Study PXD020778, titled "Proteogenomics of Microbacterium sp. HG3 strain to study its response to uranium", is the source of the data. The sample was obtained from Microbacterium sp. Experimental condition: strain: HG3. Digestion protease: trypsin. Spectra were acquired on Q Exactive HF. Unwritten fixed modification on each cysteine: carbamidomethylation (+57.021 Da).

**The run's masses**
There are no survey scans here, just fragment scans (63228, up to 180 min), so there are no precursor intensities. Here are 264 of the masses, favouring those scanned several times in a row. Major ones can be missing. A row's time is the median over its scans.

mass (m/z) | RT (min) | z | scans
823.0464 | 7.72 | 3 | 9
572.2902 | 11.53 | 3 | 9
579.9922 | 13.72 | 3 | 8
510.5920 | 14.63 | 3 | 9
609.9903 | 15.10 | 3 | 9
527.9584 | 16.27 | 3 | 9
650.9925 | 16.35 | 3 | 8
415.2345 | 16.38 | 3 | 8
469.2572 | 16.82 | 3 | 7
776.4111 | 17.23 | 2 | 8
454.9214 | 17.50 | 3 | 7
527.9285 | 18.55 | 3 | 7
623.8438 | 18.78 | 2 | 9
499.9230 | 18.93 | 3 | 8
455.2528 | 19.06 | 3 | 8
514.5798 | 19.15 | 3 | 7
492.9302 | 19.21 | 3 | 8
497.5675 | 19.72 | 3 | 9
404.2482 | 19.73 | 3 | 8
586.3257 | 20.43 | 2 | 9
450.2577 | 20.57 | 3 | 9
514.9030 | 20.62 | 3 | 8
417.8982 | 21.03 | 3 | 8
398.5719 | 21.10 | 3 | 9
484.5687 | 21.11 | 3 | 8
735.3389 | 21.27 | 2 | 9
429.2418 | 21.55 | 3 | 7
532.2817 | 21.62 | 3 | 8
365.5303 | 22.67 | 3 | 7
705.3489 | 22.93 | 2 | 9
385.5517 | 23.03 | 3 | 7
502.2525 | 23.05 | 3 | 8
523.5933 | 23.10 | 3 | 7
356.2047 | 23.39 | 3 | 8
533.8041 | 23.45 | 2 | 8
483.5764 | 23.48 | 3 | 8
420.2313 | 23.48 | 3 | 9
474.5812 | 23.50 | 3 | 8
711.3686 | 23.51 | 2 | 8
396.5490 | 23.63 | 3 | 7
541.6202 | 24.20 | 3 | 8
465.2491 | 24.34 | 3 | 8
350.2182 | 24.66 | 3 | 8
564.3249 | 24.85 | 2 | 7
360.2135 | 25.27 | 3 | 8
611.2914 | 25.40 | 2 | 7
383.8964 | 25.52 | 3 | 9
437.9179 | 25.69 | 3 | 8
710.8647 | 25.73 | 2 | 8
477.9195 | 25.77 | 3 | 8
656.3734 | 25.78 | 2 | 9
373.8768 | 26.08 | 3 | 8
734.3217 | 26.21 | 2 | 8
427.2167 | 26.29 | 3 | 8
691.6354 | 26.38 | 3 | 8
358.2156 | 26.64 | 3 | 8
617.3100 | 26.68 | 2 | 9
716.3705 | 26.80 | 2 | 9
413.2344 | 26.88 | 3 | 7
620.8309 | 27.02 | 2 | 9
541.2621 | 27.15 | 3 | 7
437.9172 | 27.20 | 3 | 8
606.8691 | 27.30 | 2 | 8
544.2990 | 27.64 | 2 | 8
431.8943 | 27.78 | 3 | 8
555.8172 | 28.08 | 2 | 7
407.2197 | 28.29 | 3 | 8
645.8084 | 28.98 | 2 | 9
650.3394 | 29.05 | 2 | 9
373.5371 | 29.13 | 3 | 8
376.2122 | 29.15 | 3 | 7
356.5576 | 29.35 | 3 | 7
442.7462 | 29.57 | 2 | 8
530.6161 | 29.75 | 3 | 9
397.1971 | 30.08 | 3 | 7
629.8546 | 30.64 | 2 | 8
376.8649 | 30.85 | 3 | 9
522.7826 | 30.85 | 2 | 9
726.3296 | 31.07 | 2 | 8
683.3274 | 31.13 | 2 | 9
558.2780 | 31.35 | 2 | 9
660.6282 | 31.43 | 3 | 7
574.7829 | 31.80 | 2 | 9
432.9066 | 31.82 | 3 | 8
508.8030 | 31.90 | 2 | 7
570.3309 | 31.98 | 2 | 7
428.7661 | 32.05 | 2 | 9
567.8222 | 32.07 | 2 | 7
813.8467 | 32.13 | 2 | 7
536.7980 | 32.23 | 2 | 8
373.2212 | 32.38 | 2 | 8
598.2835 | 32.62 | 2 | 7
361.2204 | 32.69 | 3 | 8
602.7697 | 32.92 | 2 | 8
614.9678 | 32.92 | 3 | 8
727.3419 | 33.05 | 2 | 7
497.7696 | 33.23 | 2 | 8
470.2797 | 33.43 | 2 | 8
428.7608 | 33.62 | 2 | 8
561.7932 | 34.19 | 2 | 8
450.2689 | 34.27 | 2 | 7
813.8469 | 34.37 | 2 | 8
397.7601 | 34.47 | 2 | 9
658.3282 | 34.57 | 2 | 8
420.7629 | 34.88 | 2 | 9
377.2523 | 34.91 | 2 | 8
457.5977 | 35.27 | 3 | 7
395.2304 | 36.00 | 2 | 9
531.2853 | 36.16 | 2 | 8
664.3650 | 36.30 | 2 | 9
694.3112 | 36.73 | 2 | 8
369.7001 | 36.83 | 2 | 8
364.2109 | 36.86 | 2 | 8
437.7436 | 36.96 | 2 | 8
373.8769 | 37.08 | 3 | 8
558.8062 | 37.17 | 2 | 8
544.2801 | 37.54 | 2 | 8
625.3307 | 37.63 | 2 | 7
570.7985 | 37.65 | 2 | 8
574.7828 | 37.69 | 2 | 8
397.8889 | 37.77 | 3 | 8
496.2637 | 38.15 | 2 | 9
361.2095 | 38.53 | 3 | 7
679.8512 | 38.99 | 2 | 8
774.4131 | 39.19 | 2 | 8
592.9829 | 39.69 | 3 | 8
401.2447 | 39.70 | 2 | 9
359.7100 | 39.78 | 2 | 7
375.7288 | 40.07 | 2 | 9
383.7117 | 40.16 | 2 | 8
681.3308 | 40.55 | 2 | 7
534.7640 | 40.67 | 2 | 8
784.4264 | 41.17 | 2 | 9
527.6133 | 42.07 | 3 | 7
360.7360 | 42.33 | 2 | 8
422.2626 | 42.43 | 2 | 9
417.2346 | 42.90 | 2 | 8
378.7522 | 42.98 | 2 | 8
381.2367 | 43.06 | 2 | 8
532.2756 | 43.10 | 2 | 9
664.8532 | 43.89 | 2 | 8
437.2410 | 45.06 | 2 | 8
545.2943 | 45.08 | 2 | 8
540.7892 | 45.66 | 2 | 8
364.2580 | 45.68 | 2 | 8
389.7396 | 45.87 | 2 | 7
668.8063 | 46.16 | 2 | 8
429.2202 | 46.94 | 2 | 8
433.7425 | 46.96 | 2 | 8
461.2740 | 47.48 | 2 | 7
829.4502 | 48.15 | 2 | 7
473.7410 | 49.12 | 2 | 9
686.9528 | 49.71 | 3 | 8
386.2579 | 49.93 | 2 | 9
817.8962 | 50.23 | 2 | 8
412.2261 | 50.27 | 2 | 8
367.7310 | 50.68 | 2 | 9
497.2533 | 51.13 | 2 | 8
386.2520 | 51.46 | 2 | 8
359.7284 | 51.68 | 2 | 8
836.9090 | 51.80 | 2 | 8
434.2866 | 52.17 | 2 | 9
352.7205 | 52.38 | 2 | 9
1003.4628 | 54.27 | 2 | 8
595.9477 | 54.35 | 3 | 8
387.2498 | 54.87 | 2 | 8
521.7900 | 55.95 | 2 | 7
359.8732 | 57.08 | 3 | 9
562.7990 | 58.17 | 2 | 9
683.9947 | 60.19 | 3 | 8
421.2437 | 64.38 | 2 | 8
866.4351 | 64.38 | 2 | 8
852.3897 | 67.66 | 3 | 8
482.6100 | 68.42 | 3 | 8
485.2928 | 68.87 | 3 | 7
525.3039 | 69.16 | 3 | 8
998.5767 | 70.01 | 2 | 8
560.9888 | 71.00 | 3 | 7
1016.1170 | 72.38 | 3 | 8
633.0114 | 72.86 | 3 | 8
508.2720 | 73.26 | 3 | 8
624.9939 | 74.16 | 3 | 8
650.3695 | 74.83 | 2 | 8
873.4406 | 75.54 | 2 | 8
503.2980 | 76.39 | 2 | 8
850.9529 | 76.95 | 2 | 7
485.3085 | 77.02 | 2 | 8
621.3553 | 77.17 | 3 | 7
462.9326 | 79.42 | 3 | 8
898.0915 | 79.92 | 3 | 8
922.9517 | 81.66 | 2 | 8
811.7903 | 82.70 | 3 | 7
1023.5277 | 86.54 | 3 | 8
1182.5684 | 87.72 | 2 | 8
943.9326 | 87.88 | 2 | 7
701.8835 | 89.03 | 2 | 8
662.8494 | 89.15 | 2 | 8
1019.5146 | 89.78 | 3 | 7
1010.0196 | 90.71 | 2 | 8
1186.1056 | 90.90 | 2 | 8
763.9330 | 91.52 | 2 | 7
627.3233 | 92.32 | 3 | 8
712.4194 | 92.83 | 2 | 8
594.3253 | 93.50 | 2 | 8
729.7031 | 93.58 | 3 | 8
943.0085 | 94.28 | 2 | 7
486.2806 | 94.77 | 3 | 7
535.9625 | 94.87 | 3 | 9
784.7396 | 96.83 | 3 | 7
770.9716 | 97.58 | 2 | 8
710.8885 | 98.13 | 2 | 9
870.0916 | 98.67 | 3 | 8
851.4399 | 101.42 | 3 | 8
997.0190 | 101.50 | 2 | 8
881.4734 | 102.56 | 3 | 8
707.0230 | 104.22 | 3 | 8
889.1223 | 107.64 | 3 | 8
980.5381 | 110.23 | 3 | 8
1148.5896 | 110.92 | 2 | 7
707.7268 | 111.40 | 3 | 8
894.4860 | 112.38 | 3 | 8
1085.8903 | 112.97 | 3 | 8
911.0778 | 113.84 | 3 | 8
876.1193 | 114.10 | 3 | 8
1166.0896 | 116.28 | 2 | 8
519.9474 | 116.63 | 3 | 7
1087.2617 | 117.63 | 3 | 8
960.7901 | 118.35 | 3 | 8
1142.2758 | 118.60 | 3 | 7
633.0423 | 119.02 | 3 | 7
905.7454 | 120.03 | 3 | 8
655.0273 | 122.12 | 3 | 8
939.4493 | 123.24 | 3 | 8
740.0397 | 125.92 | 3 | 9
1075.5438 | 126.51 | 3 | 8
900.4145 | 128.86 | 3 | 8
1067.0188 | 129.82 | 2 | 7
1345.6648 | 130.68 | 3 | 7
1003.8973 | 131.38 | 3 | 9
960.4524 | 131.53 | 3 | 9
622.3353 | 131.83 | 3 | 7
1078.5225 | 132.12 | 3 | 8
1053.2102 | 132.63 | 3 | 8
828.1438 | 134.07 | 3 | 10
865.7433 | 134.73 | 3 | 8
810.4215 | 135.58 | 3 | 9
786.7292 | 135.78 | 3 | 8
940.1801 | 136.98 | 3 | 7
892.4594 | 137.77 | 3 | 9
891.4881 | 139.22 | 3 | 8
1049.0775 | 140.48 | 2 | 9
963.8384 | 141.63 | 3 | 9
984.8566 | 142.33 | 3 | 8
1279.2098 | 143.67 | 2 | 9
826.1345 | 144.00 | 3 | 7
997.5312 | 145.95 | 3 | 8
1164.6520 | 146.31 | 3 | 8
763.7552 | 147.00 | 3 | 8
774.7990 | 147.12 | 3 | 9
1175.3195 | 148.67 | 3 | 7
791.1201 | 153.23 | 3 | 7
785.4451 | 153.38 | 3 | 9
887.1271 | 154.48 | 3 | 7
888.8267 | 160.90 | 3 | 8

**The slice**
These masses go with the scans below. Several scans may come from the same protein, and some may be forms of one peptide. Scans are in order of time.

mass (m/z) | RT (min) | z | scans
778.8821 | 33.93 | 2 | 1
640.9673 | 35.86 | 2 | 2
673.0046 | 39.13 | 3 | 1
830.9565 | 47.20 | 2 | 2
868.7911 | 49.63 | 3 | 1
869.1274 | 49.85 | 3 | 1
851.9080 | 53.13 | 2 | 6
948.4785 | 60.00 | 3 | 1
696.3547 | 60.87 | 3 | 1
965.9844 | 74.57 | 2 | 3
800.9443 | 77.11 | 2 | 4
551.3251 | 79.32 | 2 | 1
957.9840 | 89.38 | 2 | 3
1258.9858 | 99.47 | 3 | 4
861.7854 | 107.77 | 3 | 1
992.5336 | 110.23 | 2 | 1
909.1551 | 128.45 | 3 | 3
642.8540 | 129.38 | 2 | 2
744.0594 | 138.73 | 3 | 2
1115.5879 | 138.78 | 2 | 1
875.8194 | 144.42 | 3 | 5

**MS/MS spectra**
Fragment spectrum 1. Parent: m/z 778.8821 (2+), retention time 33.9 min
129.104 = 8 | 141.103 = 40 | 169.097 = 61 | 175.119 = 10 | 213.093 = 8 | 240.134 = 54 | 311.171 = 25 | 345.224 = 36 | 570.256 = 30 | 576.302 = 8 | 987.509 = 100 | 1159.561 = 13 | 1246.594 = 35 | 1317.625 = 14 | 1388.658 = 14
Suggested sequence: PAAASGDPEITSDGIR
Chance of being right: 90%
Peak labels:
129.104 = 8 (?) | 141.103 = 40 (a2) | 169.097 = 61 (b2) | 175.119 = 10 (y1) | 213.093 = 8 (?) | 240.134 = 54 (b3) | 311.171 = 25 (b4) | 345.224 = 36 (y3) | 570.256 = 30 (b7) | 576.302 = 8 (?) | 987.509 = 100 (y9) | 1159.561 = 13 (y11) | 1246.594 = 35 (y12) | 1317.625 = 14 (y13) | 1388.658 = 14 (y14)

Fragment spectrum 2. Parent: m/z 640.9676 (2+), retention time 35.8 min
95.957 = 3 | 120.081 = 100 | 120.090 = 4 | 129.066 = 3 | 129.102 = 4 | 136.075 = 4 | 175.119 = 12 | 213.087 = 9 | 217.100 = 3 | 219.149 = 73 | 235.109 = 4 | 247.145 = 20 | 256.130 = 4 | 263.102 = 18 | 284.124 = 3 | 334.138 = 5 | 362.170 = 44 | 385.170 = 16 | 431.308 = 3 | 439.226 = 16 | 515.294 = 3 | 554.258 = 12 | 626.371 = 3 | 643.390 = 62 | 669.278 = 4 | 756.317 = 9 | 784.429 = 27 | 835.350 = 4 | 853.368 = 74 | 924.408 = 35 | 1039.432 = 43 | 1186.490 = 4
Suggested sequence: no confident match

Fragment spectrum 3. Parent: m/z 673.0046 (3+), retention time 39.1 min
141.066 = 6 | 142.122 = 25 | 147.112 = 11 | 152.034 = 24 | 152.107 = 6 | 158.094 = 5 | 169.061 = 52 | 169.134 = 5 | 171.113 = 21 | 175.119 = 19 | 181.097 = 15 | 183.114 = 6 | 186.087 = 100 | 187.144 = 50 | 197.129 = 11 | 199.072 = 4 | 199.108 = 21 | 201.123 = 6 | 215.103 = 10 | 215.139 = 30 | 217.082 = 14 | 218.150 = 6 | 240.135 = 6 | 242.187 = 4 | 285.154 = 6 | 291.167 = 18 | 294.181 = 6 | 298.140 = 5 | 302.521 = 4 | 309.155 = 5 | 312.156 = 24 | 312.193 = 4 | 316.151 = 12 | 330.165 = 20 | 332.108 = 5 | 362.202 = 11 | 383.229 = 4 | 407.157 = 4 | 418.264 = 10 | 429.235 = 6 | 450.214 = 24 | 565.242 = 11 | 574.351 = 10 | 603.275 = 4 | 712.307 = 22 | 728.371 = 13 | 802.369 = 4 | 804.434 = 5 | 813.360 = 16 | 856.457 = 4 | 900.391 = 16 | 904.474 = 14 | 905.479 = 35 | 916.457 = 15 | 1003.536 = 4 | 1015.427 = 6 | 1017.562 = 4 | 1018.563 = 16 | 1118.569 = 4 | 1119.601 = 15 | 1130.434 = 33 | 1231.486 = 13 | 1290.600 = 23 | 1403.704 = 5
Suggested sequence: GQVDTLLGDDFKTQHASGK
Chance of being right: 99%
Peak labels:
141.066 = 6 (?) | 142.122 = 25 (?) | 147.112 = 11 (y1) | 152.034 = 24 (?) | 152.107 = 6 (?) | 158.094 = 5 (a2) | 169.061 = 52 (b2-NH3) | 169.134 = 5 (?) | 171.113 = 21 (?) | 175.119 = 19 (?) | 181.097 = 15 (?) | 183.114 = 6 (?) | 186.087 = 100 (b2) | 187.144 = 50 (?) | 197.129 = 11 (?) | 199.072 = 4 (?) | 199.108 = 21 (?) | 201.123 = 6 (?) | 215.103 = 10 (?) | 215.139 = 30 (?) | 217.082 = 14 (?) | 218.150 = 6 (?) | 240.135 = 6 (?) | 242.187 = 4 (?) | 285.154 = 6 (b3) | 291.167 = 18 (y3) | 294.181 = 6 (?) | 298.140 = 5 (VDT-H2O internal) | 302.521 = 4 (?) | 309.155 = 5 (?) | 312.156 = 24 (?) | 312.193 = 4 (?) | 316.151 = 12 (VDT internal) | 330.165 = 20 (?) | 332.108 = 5 (?) | 362.202 = 11 (y4) | 383.229 = 4 (?) | 407.157 = 4 (?) | 418.264 = 10 (?) | 429.235 = 6 (VDTL internal) | 450.214 = 24 (?) | 565.242 = 11 (?) | 574.351 = 10 (?) | 603.275 = 4 (?) | 712.307 = 22 (?) | 728.371 = 13 (y7) | 802.369 = 4 (?) | 804.434 = 5 (?) | 813.360 = 16 (?) | 856.457 = 4 (y8) | 900.391 = 16 (?) | 904.474 = 14 (?) | 905.479 = 35 (?) | 916.457 = 15 (y17 2+) | 1003.536 = 4 (y9) | 1015.427 = 6 (?) | 1017.562 = 4 (?) | 1018.563 = 16 (?) | 1118.569 = 4 (y10) | 1119.601 = 15 (?) | 1130.434 = 33 (?) | 1231.486 = 13 (?) | 1290.600 = 23 (y12) | 1403.704 = 5 (y13)
Probable second peptide in the scan: LTDDSTFDGMSR [z=2] - y1 175.119, b2 215.139, b3 330.165, y4 450.214, y5 565.242, y6 712.307, y7 813.360, y8 900.391, y10 1130.434, y11 1231.486

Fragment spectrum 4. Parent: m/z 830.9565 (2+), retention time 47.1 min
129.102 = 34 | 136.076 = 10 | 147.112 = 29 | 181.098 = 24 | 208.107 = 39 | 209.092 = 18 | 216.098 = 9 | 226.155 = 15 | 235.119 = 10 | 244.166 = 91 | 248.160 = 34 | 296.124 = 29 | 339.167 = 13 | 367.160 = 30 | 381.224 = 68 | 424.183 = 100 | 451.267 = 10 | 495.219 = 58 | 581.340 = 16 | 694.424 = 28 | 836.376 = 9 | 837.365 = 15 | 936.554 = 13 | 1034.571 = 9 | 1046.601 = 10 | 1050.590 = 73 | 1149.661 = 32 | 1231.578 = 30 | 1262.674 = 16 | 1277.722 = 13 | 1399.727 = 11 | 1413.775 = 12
Suggested sequence: QPSAGAVNEILTVHPK
Chance of being right: 99%
Peak labels:
129.102 = 34 (y1-H2O) | 136.076 = 10 (?) | 147.112 = 29 (y1) | 181.098 = 24 (?) | 208.107 = 39 (b2-H2O) | 209.092 = 18 (b2-NH3) | 216.098 = 9 (SAG internal) | 226.155 = 15 (y2-H2O) | 235.119 = 10 (HP internal) | 244.166 = 91 (y2) | 248.160 = 34 (?) | 296.124 = 29 (b3-NH3) | 339.167 = 13 (?) | 367.160 = 30 (b4-NH3) | 381.224 = 68 (y3) | 424.183 = 100 (b5-NH3) | 451.267 = 10 (LTVH internal) | 495.219 = 58 (b6-NH3) | 581.340 = 16 (y5) | 694.424 = 28 (y6) | 836.376 = 9 (?) | 837.365 = 15 (b9-NH3) | 936.554 = 13 (y8) | 1034.571 = 9 (?) | 1046.601 = 10 (?) | 1050.590 = 73 (y9) | 1149.661 = 32 (y10) | 1231.578 = 30 (?) | 1262.674 = 16 (b13-H2O) | 1277.722 = 13 (y12) | 1399.727 = 11 (b14-H2O) | 1413.775 = 12 (?)

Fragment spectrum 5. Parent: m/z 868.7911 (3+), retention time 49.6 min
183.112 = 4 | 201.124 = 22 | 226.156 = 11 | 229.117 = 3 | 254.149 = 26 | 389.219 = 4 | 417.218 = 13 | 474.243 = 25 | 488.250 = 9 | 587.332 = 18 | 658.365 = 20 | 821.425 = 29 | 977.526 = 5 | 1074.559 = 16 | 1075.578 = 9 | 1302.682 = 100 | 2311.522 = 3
Suggested sequence: unidentified

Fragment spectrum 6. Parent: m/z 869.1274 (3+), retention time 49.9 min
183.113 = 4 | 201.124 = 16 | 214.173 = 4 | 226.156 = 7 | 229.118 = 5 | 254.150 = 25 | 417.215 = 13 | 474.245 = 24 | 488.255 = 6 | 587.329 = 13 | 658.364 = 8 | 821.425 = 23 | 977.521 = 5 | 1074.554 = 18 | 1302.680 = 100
Suggested sequence: none found

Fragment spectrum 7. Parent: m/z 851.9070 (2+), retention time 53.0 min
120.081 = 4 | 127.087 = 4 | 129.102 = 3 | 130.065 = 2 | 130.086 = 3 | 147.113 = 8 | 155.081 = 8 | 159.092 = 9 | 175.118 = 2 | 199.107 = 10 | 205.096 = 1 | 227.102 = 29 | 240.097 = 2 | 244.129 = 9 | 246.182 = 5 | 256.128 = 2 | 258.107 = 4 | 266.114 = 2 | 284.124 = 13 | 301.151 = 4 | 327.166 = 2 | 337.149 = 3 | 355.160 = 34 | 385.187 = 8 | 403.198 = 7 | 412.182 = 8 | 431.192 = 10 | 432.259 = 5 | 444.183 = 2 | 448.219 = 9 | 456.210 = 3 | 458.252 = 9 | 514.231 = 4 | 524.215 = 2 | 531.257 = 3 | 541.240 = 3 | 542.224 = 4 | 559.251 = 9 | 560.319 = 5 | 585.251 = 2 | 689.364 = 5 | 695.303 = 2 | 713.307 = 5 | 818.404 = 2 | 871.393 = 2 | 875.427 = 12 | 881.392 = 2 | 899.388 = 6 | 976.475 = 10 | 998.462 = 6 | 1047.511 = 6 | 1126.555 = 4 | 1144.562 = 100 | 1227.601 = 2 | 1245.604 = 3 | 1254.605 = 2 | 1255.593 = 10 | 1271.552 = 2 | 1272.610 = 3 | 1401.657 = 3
Suggested sequence: FGPEQPATGEEQWVK
Chance of being right: 99%
Peak labels:
120.081 = 4 (Imm-F) | 127.087 = 4 (GP-CO internal) | 129.102 = 3 (y1-H2O) | 130.065 = 2 (?) | 130.086 = 3 (y1-NH3) | 147.113 = 8 (y1) | 155.081 = 8 (GP internal) | 159.092 = 9 (Imm-W) | 175.118 = 2 (?) | 199.107 = 10 (PE-CO internal) | 205.096 = 1 (b2) | 227.102 = 29 (PE internal) | 240.097 = 2 (EQ-H2O internal) | 244.129 = 9 (?) | 246.182 = 5 (y2) | 256.128 = 2 (?) | 258.107 = 4 (EQ internal) | 266.114 = 2 (GPE-H2O internal) | 284.124 = 13 (GPE internal) | 301.151 = 4 (?) | 327.166 = 2 (PATG internal) | 337.149 = 3 (PEQ-H2O internal) | 355.160 = 34 (PEQ internal) | 385.187 = 8 (?) | 403.198 = 7 (a4) | 412.182 = 8 (GPEQ internal) | 431.192 = 10 (b4) | 432.259 = 5 (y3) | 444.183 = 2 (?) | 448.219 = 9 (?) | 456.210 = 3 (PATGE internal) | 458.252 = 9 (?) | 514.231 = 4 (?) | 524.215 = 2 (?) | 531.257 = 3 (a5) | 541.240 = 3 (b5-H2O) | 542.224 = 4 (b5-NH3) | 559.251 = 9 (b5) | 560.319 = 5 (y4) | 585.251 = 2 (PATGEE internal) | 689.364 = 5 (y5) | 695.303 = 2 (?) | 713.307 = 5 (?) | 818.404 = 2 (y6) | 871.393 = 2 (?) | 875.427 = 12 (y7) | 881.392 = 2 (?) | 899.388 = 6 (?) | 976.475 = 10 (y8) | 998.462 = 6 (?) | 1047.511 = 6 (y9) | 1126.555 = 4 (y10-H2O) | 1144.562 = 100 (y10) | 1227.601 = 2 (?) | 1245.604 = 3 (?) | 1254.605 = 2 (y11-H2O) | 1255.593 = 10 (y11-NH3) | 1271.552 = 2 (b12) | 1272.610 = 3 (y11) | 1401.657 = 3 (y12)

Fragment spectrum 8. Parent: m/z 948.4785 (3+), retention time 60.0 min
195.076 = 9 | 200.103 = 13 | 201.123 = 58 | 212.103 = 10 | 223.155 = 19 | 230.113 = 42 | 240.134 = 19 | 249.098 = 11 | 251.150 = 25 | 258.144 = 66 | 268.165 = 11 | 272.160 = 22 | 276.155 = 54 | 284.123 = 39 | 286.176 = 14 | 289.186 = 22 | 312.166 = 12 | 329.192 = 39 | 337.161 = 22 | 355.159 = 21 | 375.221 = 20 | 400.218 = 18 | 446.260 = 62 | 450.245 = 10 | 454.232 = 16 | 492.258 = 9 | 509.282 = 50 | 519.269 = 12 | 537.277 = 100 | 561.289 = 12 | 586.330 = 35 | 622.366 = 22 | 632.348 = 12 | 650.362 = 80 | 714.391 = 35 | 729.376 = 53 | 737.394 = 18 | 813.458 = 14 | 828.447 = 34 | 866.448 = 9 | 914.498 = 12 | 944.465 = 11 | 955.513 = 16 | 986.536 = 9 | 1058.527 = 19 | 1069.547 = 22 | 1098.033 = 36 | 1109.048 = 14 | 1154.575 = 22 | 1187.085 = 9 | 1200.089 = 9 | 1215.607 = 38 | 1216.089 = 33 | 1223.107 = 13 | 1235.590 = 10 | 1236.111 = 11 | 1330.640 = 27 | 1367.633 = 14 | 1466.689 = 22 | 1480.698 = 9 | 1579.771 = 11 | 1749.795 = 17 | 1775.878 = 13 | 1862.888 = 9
Suggested sequence: unidentified

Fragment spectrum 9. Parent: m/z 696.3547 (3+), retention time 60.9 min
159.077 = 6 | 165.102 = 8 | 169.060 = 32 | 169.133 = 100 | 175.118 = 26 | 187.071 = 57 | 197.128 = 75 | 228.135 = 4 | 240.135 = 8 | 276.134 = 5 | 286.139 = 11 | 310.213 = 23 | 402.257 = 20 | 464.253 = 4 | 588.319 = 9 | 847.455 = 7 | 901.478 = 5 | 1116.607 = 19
Suggested sequence: EGVPVIINLSQM[Oxidation]SDADARR
Chance of being right: 90%
Peak labels:
159.077 = 6 (a2) | 165.102 = 8 (?) | 169.060 = 32 (b2-H2O) | 169.133 = 100 (VP-CO internal) | 175.118 = 26 (y1) | 187.071 = 57 (b2) | 197.128 = 75 (VP internal) | 228.135 = 4 (IN internal) | 240.135 = 8 (?) | 276.134 = 5 (?) | 286.139 = 11 (b3) | 310.213 = 23 (PVI internal) | 402.257 = 20 (y3) | 464.253 = 4 (b5-H2O) | 588.319 = 9 (y5) | 847.455 = 7 (?) | 901.478 = 5 (?) | 1116.607 = 19 (?)

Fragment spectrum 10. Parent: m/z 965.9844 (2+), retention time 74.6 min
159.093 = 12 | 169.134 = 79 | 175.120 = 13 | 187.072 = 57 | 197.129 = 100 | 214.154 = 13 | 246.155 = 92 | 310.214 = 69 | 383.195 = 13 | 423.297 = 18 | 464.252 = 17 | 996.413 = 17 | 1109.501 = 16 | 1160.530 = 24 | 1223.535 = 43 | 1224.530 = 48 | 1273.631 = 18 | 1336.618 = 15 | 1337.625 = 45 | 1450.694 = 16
Suggested sequence: EGVPVIINLSQM[Oxidation]SDADAR
Chance of being right: 90%
Peak labels:
159.093 = 12 (?) | 169.134 = 79 (?) | 175.120 = 13 (y1) | 187.072 = 57 (b2) | 197.129 = 100 (?) | 214.154 = 13 (?) | 246.155 = 92 (y2) | 310.214 = 69 (PVI internal) | 383.195 = 13 (b4) | 423.297 = 18 (PVII internal) | 464.252 = 17 (b5-H2O) | 996.413 = 17 (y9) | 1109.501 = 16 (y10) | 1160.530 = 24 (?) | 1223.535 = 43 (y11) | 1224.530 = 48 (y11 13C) | 1273.631 = 18 (?) | 1336.618 = 15 (y12) | 1337.625 = 45 (?) | 1450.694 = 16 (?)

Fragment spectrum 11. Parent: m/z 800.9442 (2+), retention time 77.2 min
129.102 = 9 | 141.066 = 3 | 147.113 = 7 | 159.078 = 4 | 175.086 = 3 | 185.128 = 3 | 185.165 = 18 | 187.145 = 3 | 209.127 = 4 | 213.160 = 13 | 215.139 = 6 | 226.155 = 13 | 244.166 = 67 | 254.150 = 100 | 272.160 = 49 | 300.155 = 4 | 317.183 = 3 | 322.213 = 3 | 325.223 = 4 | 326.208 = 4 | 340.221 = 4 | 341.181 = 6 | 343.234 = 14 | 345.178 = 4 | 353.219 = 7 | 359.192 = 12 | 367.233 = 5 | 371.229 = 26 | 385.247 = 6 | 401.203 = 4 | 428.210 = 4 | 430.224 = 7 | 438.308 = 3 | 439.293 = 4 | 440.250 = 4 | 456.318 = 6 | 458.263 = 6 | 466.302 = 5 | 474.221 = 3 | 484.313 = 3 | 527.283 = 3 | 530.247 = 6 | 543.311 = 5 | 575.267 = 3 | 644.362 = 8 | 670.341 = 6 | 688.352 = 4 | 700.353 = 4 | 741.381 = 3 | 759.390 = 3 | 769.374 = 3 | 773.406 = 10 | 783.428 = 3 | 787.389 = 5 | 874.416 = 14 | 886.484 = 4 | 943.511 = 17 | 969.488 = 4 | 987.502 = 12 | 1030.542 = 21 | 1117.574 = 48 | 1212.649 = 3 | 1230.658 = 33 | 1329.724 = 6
Suggested sequence: GTLVLSSGIETLADPK
Chance of being right: 99%
Peak labels:
129.102 = 9 (y1-H2O) | 141.066 = 3 (b2-H2O) | 147.113 = 7 (y1) | 159.078 = 4 (b2) | 175.086 = 3 (?) | 185.128 = 3 (LA internal) | 185.165 = 18 (LV-CO internal) | 187.145 = 3 (TL-CO internal) | 209.127 = 4 (?) | 213.160 = 13 (LV internal) | 215.139 = 6 (TL internal) | 226.155 = 13 (y2-H2O) | 244.166 = 67 (y2) | 254.150 = 100 (b3-H2O) | 272.160 = 49 (b3) | 300.155 = 4 (GIE internal) | 317.183 = 3 (?) | 322.213 = 3 (?) | 325.223 = 4 (?) | 326.208 = 4 (?) | 340.221 = 4 (?) | 341.181 = 6 (y3-H2O) | 343.234 = 14 (a4) | 345.178 = 4 (LSSG internal) | 353.219 = 7 (b4-H2O) | 359.192 = 12 (y3) | 367.233 = 5 (?) | 371.229 = 26 (b4) | 385.247 = 6 (?) | 401.203 = 4 (GIET internal) | 428.210 = 4 (?) | 430.224 = 7 (?) | 438.308 = 3 (?) | 439.293 = 4 (?) | 440.250 = 4 (?) | 456.318 = 6 (a5) | 458.263 = 6 (?) | 466.302 = 5 (b5-H2O) | 474.221 = 3 (?) | 484.313 = 3 (b5) | 527.283 = 3 (?) | 530.247 = 6 (?) | 543.311 = 5 (y5) | 575.267 = 3 (?) | 644.362 = 8 (y6) | 670.341 = 6 (?) | 688.352 = 4 (?) | 700.353 = 4 (?) | 741.381 = 3 (?) | 759.390 = 3 (?) | 769.374 = 3 (?) | 773.406 = 10 (y7) | 783.428 = 3 (?) | 787.389 = 5 (?) | 874.416 = 14 (?) | 886.484 = 4 (y8) | 943.511 = 17 (y9) | 969.488 = 4 (?) | 987.502 = 12 (?) | 1030.542 = 21 (y10) | 1117.574 = 48 (y11) | 1212.649 = 3 (y12-H2O) | 1230.658 = 33 (y12) | 1329.724 = 6 (y13)

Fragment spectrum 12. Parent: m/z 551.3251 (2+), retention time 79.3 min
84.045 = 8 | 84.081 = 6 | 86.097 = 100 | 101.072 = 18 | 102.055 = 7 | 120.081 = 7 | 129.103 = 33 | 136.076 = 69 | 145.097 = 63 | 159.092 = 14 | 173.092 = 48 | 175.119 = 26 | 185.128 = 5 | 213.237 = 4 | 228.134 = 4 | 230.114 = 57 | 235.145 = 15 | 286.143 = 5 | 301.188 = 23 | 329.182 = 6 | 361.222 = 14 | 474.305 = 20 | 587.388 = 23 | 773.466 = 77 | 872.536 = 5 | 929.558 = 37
Suggested sequence: TAGVWLLSVR
Chance of being right: 99%
Peak labels:
84.045 = 8 (?) | 84.081 = 6 (?) | 86.097 = 100 (Imm-L/I) | 101.072 = 18 (?) | 102.055 = 7 (?) | 120.081 = 7 (?) | 129.103 = 33 (?) | 136.076 = 69 (?) | 145.097 = 63 (a2) | 159.092 = 14 (Imm-W) | 173.092 = 48 (b2) | 175.119 = 26 (y1) | 185.128 = 5 (?) | 213.237 = 4 (?) | 228.134 = 4 (AGV internal) | 230.114 = 57 (b3) | 235.145 = 15 (?) | 286.143 = 5 (?) | 301.188 = 23 (a4) | 329.182 = 6 (b4) | 361.222 = 14 (y3) | 474.305 = 20 (y4) | 587.388 = 23 (y5) | 773.466 = 77 (y6) | 872.536 = 5 (y7) | 929.558 = 37 (y8)

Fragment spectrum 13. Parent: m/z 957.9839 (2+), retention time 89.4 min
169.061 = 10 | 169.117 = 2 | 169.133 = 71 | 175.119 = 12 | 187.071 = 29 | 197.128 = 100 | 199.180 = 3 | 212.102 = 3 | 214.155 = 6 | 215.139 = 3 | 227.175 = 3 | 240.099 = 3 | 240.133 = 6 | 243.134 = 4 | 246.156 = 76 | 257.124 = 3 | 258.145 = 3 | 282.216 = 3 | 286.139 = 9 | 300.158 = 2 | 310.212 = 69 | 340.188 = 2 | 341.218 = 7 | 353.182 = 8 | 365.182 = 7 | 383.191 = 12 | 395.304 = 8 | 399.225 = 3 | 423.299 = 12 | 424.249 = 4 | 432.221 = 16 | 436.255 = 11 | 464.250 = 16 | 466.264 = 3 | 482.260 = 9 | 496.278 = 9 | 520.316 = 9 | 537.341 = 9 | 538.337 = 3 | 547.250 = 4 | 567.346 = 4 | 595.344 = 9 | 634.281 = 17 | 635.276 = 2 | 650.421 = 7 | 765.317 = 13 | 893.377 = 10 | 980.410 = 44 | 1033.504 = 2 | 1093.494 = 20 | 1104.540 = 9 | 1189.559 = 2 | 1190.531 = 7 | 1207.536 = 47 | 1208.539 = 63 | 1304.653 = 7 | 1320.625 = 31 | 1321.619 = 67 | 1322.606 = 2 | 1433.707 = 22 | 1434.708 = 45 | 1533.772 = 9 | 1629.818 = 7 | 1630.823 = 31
Relative to scan 10, this peptide measures about 16.00 Da lighter. The peaks in common include that scan's b2, b4, y1 and y2. Shifted by that mass: that scan's y9 to 980.410, y10 to 1093.494, y11 to 1207.536, y12 to 1320.625.
Suggested sequence: EGVPVIINLSQMSDADAR
Chance of being right: 99%
Peak labels:
169.061 = 10 (b2-H2O) | 169.117 = 2 (?) | 169.133 = 71 (VP-CO internal) | 175.119 = 12 (y1) | 187.071 = 29 (b2) | 197.128 = 100 (VP internal) | 199.180 = 3 (II-CO internal) | 212.102 = 3 (?) | 214.155 = 6 (?) | 215.139 = 3 (?) | 227.175 = 3 (II internal) | 240.099 = 3 (?) | 240.133 = 6 (?) | 243.134 = 4 (?) | 246.156 = 76 (y2) | 257.124 = 3 (?) | 258.145 = 3 (a3) | 282.216 = 3 (?) | 286.139 = 9 (b3) | 300.158 = 2 (?) | 310.212 = 69 (PVI internal) | 340.188 = 2 (?) | 341.218 = 7 (IIN internal) | 353.182 = 8 (?) | 365.182 = 7 (b4-H2O) | 383.191 = 12 (b4) | 395.304 = 8 (?) | 399.225 = 3 (?) | 423.299 = 12 (PVII internal) | 424.249 = 4 (?) | 432.221 = 16 (y4) | 436.255 = 11 (?) | 464.250 = 16 (b5-H2O) | 466.264 = 3 (?) | 482.260 = 9 (b5) | 496.278 = 9 (?) | 520.316 = 9 (?) | 537.341 = 9 (PVIIN internal) | 538.337 = 3 (?) | 547.250 = 4 (y5) | 567.346 = 4 (a6) | 595.344 = 9 (b6) | 634.281 = 17 (y6) | 635.276 = 2 (?) | 650.421 = 7 (PVIINL internal) | 765.317 = 13 (y7) | 893.377 = 10 (y8) | 980.410 = 44 (y9) | 1033.504 = 2 (?) | 1093.494 = 20 (y10) | 1104.540 = 9 (?) | 1189.559 = 2 (?) | 1190.531 = 7 (?) | 1207.536 = 47 (y11) | 1208.539 = 63 (y11 13C) | 1304.653 = 7 (?) | 1320.625 = 31 (y12) | 1321.619 = 67 (?) | 1322.606 = 2 (?) | 1433.707 = 22 (y13) | 1434.708 = 45 (?) | 1533.772 = 9 (?) | 1629.818 = 7 (y15) | 1630.823 = 31 (?)

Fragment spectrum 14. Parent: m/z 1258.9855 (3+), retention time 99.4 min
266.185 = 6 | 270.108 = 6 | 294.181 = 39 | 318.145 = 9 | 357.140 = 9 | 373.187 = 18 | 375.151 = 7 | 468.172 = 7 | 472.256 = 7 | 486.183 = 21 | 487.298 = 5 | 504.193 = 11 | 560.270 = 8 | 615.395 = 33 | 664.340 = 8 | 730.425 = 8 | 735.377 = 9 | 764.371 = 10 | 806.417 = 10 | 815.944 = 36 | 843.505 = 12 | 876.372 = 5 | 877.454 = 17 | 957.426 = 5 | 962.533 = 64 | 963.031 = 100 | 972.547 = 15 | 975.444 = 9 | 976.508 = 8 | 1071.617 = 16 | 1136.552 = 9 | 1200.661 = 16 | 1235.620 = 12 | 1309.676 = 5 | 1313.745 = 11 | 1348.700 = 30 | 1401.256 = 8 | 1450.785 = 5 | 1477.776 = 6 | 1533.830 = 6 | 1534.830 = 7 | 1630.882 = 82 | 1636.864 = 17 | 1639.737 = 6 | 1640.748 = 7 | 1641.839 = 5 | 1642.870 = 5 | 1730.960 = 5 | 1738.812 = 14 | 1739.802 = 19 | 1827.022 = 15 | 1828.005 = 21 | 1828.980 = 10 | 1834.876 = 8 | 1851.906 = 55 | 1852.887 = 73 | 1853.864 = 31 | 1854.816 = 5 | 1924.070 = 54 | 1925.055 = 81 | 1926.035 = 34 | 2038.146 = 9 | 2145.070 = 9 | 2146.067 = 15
Suggested sequence: SEGTEPFQVAAAGGHAEVLPPVPGYLEVELDKLQAR
Chance of being right: 99%
Peak labels:
266.185 = 6 (?) | 270.108 = 6 (?) | 294.181 = 39 (PPV internal) | 318.145 = 9 (PGY internal) | 357.140 = 9 (b4-H2O) | 373.187 = 18 (PFQ internal) | 375.151 = 7 (b4) | 468.172 = 7 (?) | 472.256 = 7 (PFQV internal) | 486.183 = 21 (b5-H2O) | 487.298 = 5 (y4) | 504.193 = 11 (b5) | 560.270 = 8 (PGYLE internal) | 615.395 = 33 (y5) | 664.340 = 8 (?) | 730.425 = 8 (y6) | 735.377 = 9 (?) | 764.371 = 10 (?) | 806.417 = 10 (?) | 815.944 = 36 (y14 2+) | 843.505 = 12 (y7) | 876.372 = 5 (b8) | 877.454 = 17 (?) | 957.426 = 5 (b9-H2O) | 962.533 = 64 (y17 2+) | 963.031 = 100 (y17 2+ 13C) | 972.547 = 15 (y8) | 975.444 = 9 (b9) | 976.508 = 8 (?) | 1071.617 = 16 (y9) | 1136.552 = 9 (?) | 1200.661 = 16 (y10) | 1235.620 = 12 (?) | 1309.676 = 5 (?) | 1313.745 = 11 (y11) | 1348.700 = 30 (?) | 1401.256 = 8 (?) | 1450.785 = 5 (?) | 1477.776 = 6 (?) | 1533.830 = 6 (y13) | 1534.830 = 7 (y13 13C) | 1630.882 = 82 (y14) | 1636.864 = 17 (?) | 1639.737 = 6 (b17) | 1640.748 = 7 (b17 13C) | 1641.839 = 5 (?) | 1642.870 = 5 (?) | 1730.960 = 5 (?) | 1738.812 = 14 (b18) | 1739.802 = 19 (b18 13C) | 1827.022 = 15 (y16) | 1828.005 = 21 (?) | 1828.980 = 10 (?) | 1834.876 = 8 (b19-NH3) | 1851.906 = 55 (b19) | 1852.887 = 73 (?) | 1853.864 = 31 (?) | 1854.816 = 5 (?) | 1924.070 = 54 (y17) | 1925.055 = 81 (?) | 1926.035 = 34 (?) | 2038.146 = 9 (?) | 2145.070 = 9 (b22) | 2146.067 = 15 (b22 13C)

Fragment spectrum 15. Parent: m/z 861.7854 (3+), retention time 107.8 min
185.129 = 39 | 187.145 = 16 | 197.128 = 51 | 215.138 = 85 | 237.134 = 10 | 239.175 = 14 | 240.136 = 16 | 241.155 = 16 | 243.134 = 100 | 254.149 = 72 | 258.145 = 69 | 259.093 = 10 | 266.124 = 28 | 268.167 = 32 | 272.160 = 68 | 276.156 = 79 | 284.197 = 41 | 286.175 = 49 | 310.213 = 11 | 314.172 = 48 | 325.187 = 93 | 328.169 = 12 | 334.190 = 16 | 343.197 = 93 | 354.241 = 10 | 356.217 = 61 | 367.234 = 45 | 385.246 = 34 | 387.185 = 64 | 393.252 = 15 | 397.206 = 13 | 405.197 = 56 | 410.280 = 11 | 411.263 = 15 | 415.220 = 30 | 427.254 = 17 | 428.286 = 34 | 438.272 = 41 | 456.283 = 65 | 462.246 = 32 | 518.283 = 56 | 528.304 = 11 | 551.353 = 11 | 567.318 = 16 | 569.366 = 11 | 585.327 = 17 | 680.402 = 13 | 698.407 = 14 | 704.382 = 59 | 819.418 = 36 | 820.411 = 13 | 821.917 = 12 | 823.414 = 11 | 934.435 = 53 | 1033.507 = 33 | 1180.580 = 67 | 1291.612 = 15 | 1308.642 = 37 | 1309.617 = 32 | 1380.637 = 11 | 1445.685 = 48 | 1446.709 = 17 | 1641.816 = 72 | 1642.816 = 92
Suggested sequence: LGITALELMPVHQFVDDSVLEEK
Chance of being right: 99%
Peak labels:
185.129 = 39 (AL internal) | 187.145 = 16 (IT-CO internal) | 197.128 = 51 (PV internal) | 215.138 = 85 (IT internal) | 237.134 = 10 (VH internal) | 239.175 = 14 (?) | 240.136 = 16 (?) | 241.155 = 16 (?) | 243.134 = 100 (LE internal) | 254.149 = 72 (GIT-H2O internal) | 258.145 = 69 (y2-H2O) | 259.093 = 10 (EE internal) | 266.124 = 28 (HQ internal) | 268.167 = 32 (ITA-H2O internal) | 272.160 = 68 (GIT internal) | 276.156 = 79 (y2) | 284.197 = 41 (b3) | 286.175 = 49 (ITA internal) | 310.213 = 11 (?) | 314.172 = 48 (ALE internal) | 325.187 = 93 (?) | 328.169 = 12 (MPV internal) | 334.190 = 16 (PVH internal) | 343.197 = 93 (GITA internal) | 354.241 = 10 (?) | 356.217 = 61 (LEL internal) | 367.234 = 45 (b4-H2O) | 385.246 = 34 (b4) | 387.185 = 64 (y3-H2O) | 393.252 = 15 (?) | 397.206 = 13 (?) | 405.197 = 56 (y3) | 410.280 = 11 (?) | 411.263 = 15 (?) | 415.220 = 30 (TALE internal) | 427.254 = 17 (ALEL internal) | 428.286 = 34 (a5) | 438.272 = 41 (b5-H2O) | 456.283 = 65 (b5) | 462.246 = 32 (PVHQ internal) | 518.283 = 56 (y4) | 528.304 = 11 (?) | 551.353 = 11 (b6-H2O) | 567.318 = 16 (?) | 569.366 = 11 (b6) | 585.327 = 17 (?) | 680.402 = 13 (b7-H2O) | 698.407 = 14 (b7) | 704.382 = 59 (y6) | 819.418 = 36 (y7) | 820.411 = 13 (?) | 821.917 = 12 (?) | 823.414 = 11 (?) | 934.435 = 53 (y8) | 1033.507 = 33 (y9) | 1180.580 = 67 (y10) | 1291.612 = 15 (y11-NH3) | 1308.642 = 37 (y11) | 1309.617 = 32 (?) | 1380.637 = 11 (?) | 1445.685 = 48 (y12) | 1446.709 = 17 (?) | 1641.816 = 72 (y14) | 1642.816 = 92 (y14 13C)

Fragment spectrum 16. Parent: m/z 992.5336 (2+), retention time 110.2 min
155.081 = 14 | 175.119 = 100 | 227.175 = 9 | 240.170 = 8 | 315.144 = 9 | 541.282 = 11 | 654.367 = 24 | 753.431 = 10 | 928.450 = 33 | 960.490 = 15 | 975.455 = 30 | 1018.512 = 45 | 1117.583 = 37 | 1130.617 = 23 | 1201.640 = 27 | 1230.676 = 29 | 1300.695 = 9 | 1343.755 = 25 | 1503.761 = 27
Suggested sequence: GGVPGLCLLVTEAEAGTLAR
Chance of being right: 90%
Peak labels:
155.081 = 14 (PG internal) | 175.119 = 100 (y1) | 227.175 = 9 (LL internal) | 240.170 = 8 (?) | 315.144 = 9 (?) | 541.282 = 11 (PGLCL internal) | 654.367 = 24 (PGLCLL internal) | 753.431 = 10 (?) | 928.450 = 33 (?) | 960.490 = 15 (?) | 975.455 = 30 (?) | 1018.512 = 45 (y10) | 1117.583 = 37 (y11) | 1130.617 = 23 (?) | 1201.640 = 27 (?) | 1230.676 = 29 (y12) | 1300.695 = 9 (?) | 1343.755 = 25 (y13) | 1503.761 = 27 (y14)

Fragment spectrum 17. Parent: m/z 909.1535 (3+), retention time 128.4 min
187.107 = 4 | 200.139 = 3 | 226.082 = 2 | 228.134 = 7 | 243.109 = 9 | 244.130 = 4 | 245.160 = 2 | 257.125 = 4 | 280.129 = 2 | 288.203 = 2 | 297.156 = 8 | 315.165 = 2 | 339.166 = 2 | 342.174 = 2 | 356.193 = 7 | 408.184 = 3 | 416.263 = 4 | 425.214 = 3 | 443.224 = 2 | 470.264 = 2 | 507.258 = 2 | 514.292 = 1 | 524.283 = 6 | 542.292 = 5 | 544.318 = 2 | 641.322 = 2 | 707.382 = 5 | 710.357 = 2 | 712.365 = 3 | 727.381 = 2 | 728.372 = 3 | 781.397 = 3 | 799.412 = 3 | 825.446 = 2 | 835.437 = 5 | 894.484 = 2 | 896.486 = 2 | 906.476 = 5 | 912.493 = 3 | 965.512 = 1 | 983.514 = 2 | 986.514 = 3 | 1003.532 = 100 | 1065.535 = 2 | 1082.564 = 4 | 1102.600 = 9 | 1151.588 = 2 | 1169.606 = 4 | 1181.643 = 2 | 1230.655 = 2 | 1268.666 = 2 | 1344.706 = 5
Suggested sequence: SVGAQVWALAEGVLNQVPAQYQGAIR
Chance of being right: 99%
Peak labels:
187.107 = 4 (b2) | 200.139 = 3 (QV-CO internal) | 226.082 = 2 (?) | 228.134 = 7 (QV internal) | 243.109 = 9 (NQ internal) | 244.130 = 4 (b3) | 245.160 = 2 (?) | 257.125 = 4 (GAQ internal) | 280.129 = 2 (?) | 288.203 = 2 (y2) | 297.156 = 8 (b4-H2O) | 315.165 = 2 (b4) | 339.166 = 2 (?) | 342.174 = 2 (NQV internal) | 356.193 = 7 (LNQ internal) | 408.184 = 3 (?) | 416.263 = 4 (y4) | 425.214 = 3 (b5-H2O) | 443.224 = 2 (b5) | 470.264 = 2 (?) | 507.258 = 2 (?) | 514.292 = 1 (?) | 524.283 = 6 (b6-H2O) | 542.292 = 5 (b6) | 544.318 = 2 (y5) | 641.322 = 2 (?) | 707.382 = 5 (y6) | 710.357 = 2 (b7-H2O) | 712.365 = 3 (?) | 727.381 = 2 (?) | 728.372 = 3 (b7) | 781.397 = 3 (b8-H2O) | 799.412 = 3 (b8) | 825.446 = 2 (?) | 835.437 = 5 (y7) | 894.484 = 2 (b9-H2O) | 896.486 = 2 (?) | 906.476 = 5 (y8) | 912.493 = 3 (b9) | 965.512 = 1 (b10-H2O) | 983.514 = 2 (?) | 986.514 = 3 (y9-NH3) | 1003.532 = 100 (y9) | 1065.535 = 2 (?) | 1082.564 = 4 (?) | 1102.600 = 9 (y10) | 1151.588 = 2 (b12-H2O) | 1169.606 = 4 (b12) | 1181.643 = 2 (?) | 1230.655 = 2 (y11) | 1268.666 = 2 (b13) | 1344.706 = 5 (y12)

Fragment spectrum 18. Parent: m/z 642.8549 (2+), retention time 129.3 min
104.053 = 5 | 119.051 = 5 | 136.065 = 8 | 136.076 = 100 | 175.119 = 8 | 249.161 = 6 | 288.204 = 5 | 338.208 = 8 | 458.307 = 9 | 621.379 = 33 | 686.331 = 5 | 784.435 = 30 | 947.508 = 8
Suggested sequence: [Gln->pyro-Glu]-QLLYYYGLLR
Chance of being right: 99%
Peak labels:
104.053 = 5 (?) | 119.051 = 5 (?) | 136.065 = 8 (?) | 136.076 = 100 (Imm-Y) | 175.119 = 8 (y1) | 249.161 = 6 (?) | 288.204 = 5 (y2) | 338.208 = 8 (b3) | 458.307 = 9 (y4) | 621.379 = 33 (y5) | 686.331 = 5 (?) | 784.435 = 30 (y6) | 947.508 = 8 (y7)

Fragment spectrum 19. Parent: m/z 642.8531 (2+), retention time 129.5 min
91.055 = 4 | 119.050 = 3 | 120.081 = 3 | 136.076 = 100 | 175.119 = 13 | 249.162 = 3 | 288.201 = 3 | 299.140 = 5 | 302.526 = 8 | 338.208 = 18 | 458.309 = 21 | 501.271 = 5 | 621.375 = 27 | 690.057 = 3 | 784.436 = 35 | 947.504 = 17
The same precursor as scan 18 and at about the same time. Shared peaks include that scan's b3, y1, y2, y4, y5, y6 and y7.
Suggested sequence: [Gln->pyro-Glu]-QLLYYYGLLR
Chance of being right: 99%
Peak labels:
91.055 = 4 (?) | 119.050 = 3 (?) | 120.081 = 3 (?) | 136.076 = 100 (Imm-Y) | 175.119 = 13 (y1) | 249.162 = 3 (?) | 288.201 = 3 (y2) | 299.140 = 5 (?) | 302.526 = 8 (?) | 338.208 = 18 (b3) | 458.309 = 21 (y4) | 501.271 = 5 (b4) | 621.375 = 27 (y5) | 690.057 = 3 (?) | 784.436 = 35 (y6) | 947.504 = 17 (y7)

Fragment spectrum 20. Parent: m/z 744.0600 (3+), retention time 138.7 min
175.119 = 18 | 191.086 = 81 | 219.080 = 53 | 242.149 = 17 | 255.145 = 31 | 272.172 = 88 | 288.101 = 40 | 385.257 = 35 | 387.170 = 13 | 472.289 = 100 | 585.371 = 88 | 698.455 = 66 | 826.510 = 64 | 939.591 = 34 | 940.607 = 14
Suggested sequence: SMSVDEIDLETALQLLSLPR
Chance of being right: 90%
Peak labels:
175.119 = 18 (y1) | 191.086 = 81 (a2) | 219.080 = 53 (b2) | 242.149 = 17 (LQ internal) | 255.145 = 31 (y2-NH3) | 272.172 = 88 (y2) | 288.101 = 40 (b3-H2O) | 385.257 = 35 (y3) | 387.170 = 13 (b4-H2O) | 472.289 = 100 (y4) | 585.371 = 88 (y5) | 698.455 = 66 (y6) | 826.510 = 64 (y7) | 939.591 = 34 (y8) | 940.607 = 14 (?)

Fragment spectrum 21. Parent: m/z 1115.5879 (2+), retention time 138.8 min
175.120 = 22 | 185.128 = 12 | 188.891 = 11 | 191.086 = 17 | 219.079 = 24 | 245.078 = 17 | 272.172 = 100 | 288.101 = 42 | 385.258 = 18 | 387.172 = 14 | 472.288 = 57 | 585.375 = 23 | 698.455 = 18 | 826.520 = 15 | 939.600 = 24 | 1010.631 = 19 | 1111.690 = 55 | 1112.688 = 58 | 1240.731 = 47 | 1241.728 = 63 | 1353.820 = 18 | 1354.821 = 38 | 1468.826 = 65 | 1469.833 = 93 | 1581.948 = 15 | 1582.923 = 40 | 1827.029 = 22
Same neutral mass as scan 20, in a different charge state and at about the same time. Recurring here: scan 20's y1, y2, y3, y4, y5, y6, y7 and y8.
Suggested sequence: SMSVDEIDLETALQLLSLPR
Chance of being right: 99%
Peak labels:
175.120 = 22 (y1) | 185.128 = 12 (AL internal) | 188.891 = 11 (?) | 191.086 = 17 (a2) | 219.079 = 24 (b2) | 245.078 = 17 (DE internal) | 272.172 = 100 (y2) | 288.101 = 42 (b3-H2O) | 385.258 = 18 (y3) | 387.172 = 14 (b4-H2O) | 472.288 = 57 (y4) | 585.375 = 23 (y5) | 698.455 = 18 (y6) | 826.520 = 15 (y7) | 939.600 = 24 (y8) | 1010.631 = 19 (y9) | 1111.690 = 55 (y10) | 1112.688 = 58 (y10 13C) | 1240.731 = 47 (y11) | 1241.728 = 63 (y11 13C) | 1353.820 = 18 (y12) | 1354.821 = 38 (?) | 1468.826 = 65 (y13) | 1469.833 = 93 (y13 13C) | 1581.948 = 15 (y14) | 1582.923 = 40 (?) | 1827.029 = 22 (?)

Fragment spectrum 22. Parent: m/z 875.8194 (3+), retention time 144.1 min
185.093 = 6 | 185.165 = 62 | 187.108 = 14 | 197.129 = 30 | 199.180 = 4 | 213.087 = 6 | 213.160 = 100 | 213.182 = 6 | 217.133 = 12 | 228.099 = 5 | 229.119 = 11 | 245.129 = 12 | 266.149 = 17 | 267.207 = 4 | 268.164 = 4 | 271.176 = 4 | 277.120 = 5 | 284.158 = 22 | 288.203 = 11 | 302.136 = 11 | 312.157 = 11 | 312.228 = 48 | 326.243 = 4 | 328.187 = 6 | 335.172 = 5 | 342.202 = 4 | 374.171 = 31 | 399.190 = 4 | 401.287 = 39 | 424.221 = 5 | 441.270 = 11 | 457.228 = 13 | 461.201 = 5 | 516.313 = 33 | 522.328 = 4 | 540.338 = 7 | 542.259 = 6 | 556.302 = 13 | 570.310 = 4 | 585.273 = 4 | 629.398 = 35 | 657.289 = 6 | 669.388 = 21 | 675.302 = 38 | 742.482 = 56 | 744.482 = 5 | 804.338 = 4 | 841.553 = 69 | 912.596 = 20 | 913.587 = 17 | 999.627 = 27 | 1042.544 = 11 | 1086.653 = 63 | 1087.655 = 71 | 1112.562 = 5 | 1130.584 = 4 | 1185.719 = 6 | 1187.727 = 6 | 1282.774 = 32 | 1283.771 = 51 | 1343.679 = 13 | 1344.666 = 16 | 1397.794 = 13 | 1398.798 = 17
Suggested sequence: VLVLDEPFESVDPVSSAVILDILR
Chance of being right: 99%
Peak labels:
185.093 = 6 (DP-CO internal) | 185.165 = 62 (a2) | 187.108 = 14 (SV internal) | 197.129 = 30 (PV internal) | 199.180 = 4 (?) | 213.087 = 6 (DP internal) | 213.160 = 100 (b2) | 213.182 = 6 (?) | 217.133 = 12 (PF-CO internal) | 228.099 = 5 (?) | 229.119 = 11 (LD internal) | 245.129 = 12 (PF internal) | 266.149 = 17 (PVS-H2O internal) | 267.207 = 4 (?) | 268.164 = 4 (?) | 271.176 = 4 (y2-NH3) | 277.120 = 5 (FE internal) | 284.158 = 22 (PVS internal) | 288.203 = 11 (y2) | 302.136 = 11 (SVD internal) | 312.157 = 11 (VDP internal) | 312.228 = 48 (b3) | 326.243 = 4 (LVL internal) | 328.187 = 6 (VLD internal) | 335.172 = 5 (?) | 342.202 = 4 (ILD internal) | 374.171 = 31 (EPF internal) | 399.190 = 4 (SVDP internal) | 401.287 = 39 (y3) | 424.221 = 5 (?) | 441.270 = 11 (LVLD internal) | 457.228 = 13 (VLDE internal) | 461.201 = 5 (PFES internal) | 516.313 = 33 (y4) | 522.328 = 4 (b5-H2O) | 540.338 = 7 (b5) | 542.259 = 6 (?) | 556.302 = 13 (?) | 570.310 = 4 (?) | 585.273 = 4 (?) | 629.398 = 35 (y5) | 657.289 = 6 (?) | 669.388 = 21 (b6) | 675.302 = 38 (PFESVD internal) | 742.482 = 56 (y6) | 744.482 = 5 (?) | 804.338 = 4 (?) | 841.553 = 69 (y7) | 912.596 = 20 (y8) | 913.587 = 17 (?) | 999.627 = 27 (y9) | 1042.544 = 11 (b9) | 1086.653 = 63 (y10) | 1087.655 = 71 (y10 13C) | 1112.562 = 5 (?) | 1130.584 = 4 (?) | 1185.719 = 6 (y11) | 1187.727 = 6 (?) | 1282.774 = 32 (y12) | 1283.771 = 51 (?) | 1343.679 = 13 (b12) | 1344.666 = 16 (?) | 1397.794 = 13 (y13) | 1398.798 = 17 (y13 13C)

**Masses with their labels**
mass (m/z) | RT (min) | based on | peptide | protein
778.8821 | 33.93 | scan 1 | PAAASGDPEITSDGIR | -
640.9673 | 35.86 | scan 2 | unknown | -
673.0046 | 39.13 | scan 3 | GQVDTLLGDDFKTQHASGK | WXG100 family type VII secretion target (A0A4Y4B7P8)
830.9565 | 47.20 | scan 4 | QPSAGAVNEILTVHPK | sepF
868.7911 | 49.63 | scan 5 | unknown | -
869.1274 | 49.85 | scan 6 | unknown | -
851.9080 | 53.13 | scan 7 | FGPEQPATGEEQWVK | -
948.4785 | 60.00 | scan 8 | unknown | -
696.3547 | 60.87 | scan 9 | EGVPVIINLSQM[Oxidation]SDADARR | sepF
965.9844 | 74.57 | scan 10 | EGVPVIINLSQM[Oxidation]SDADAR | sepF
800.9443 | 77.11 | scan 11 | GTLVLSSGIETLADPK | -
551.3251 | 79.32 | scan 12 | TAGVWLLSVR | -
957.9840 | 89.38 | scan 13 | EGVPVIINLSQMSDADAR | sepF
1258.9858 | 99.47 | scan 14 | SEGTEPFQVAAAGGHAEVLPPVPGYLEVELDKLQAR | -
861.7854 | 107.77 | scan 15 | LGITALELMPVHQFVDDSVLEEK | -
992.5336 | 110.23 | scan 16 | GGVPGLCLLVTEAEAGTLAR | -
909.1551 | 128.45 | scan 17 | SVGAQVWALAEGVLNQVPAQYQGAIR | -
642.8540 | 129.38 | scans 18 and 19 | [Gln->pyro-Glu]-QLLYYYGLLR | ATP-binding cassette domain-containing protein (A0AAJ5VDD9)
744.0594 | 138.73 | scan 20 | SMSVDEIDLETALQLLSLPR | -
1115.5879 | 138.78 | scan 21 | SMSVDEIDLETALQLLSLPR | -
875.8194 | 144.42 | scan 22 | VLVLDEPFESVDPVSSAVILDILR | ATP-binding cassette domain-containing protein (A0AAJ5VDD9)

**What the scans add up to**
- Scans 4, 9, 10 and 13: 3 peptides of Cell division protein SepF (sepF, A0ACD4BAF6, Microbacterium maritypicum). These scans cover residues 58-73 and 87-105 of its 157 residues.
- Scans 18, 19 and 22: 2 peptides of ATP-binding cassette domain-containing protein (PWF71_05685, A0AAJ5VDD9, Microbacterium maritypicum). These scans cover residues 489-498 and 549-572 of its 646 residues.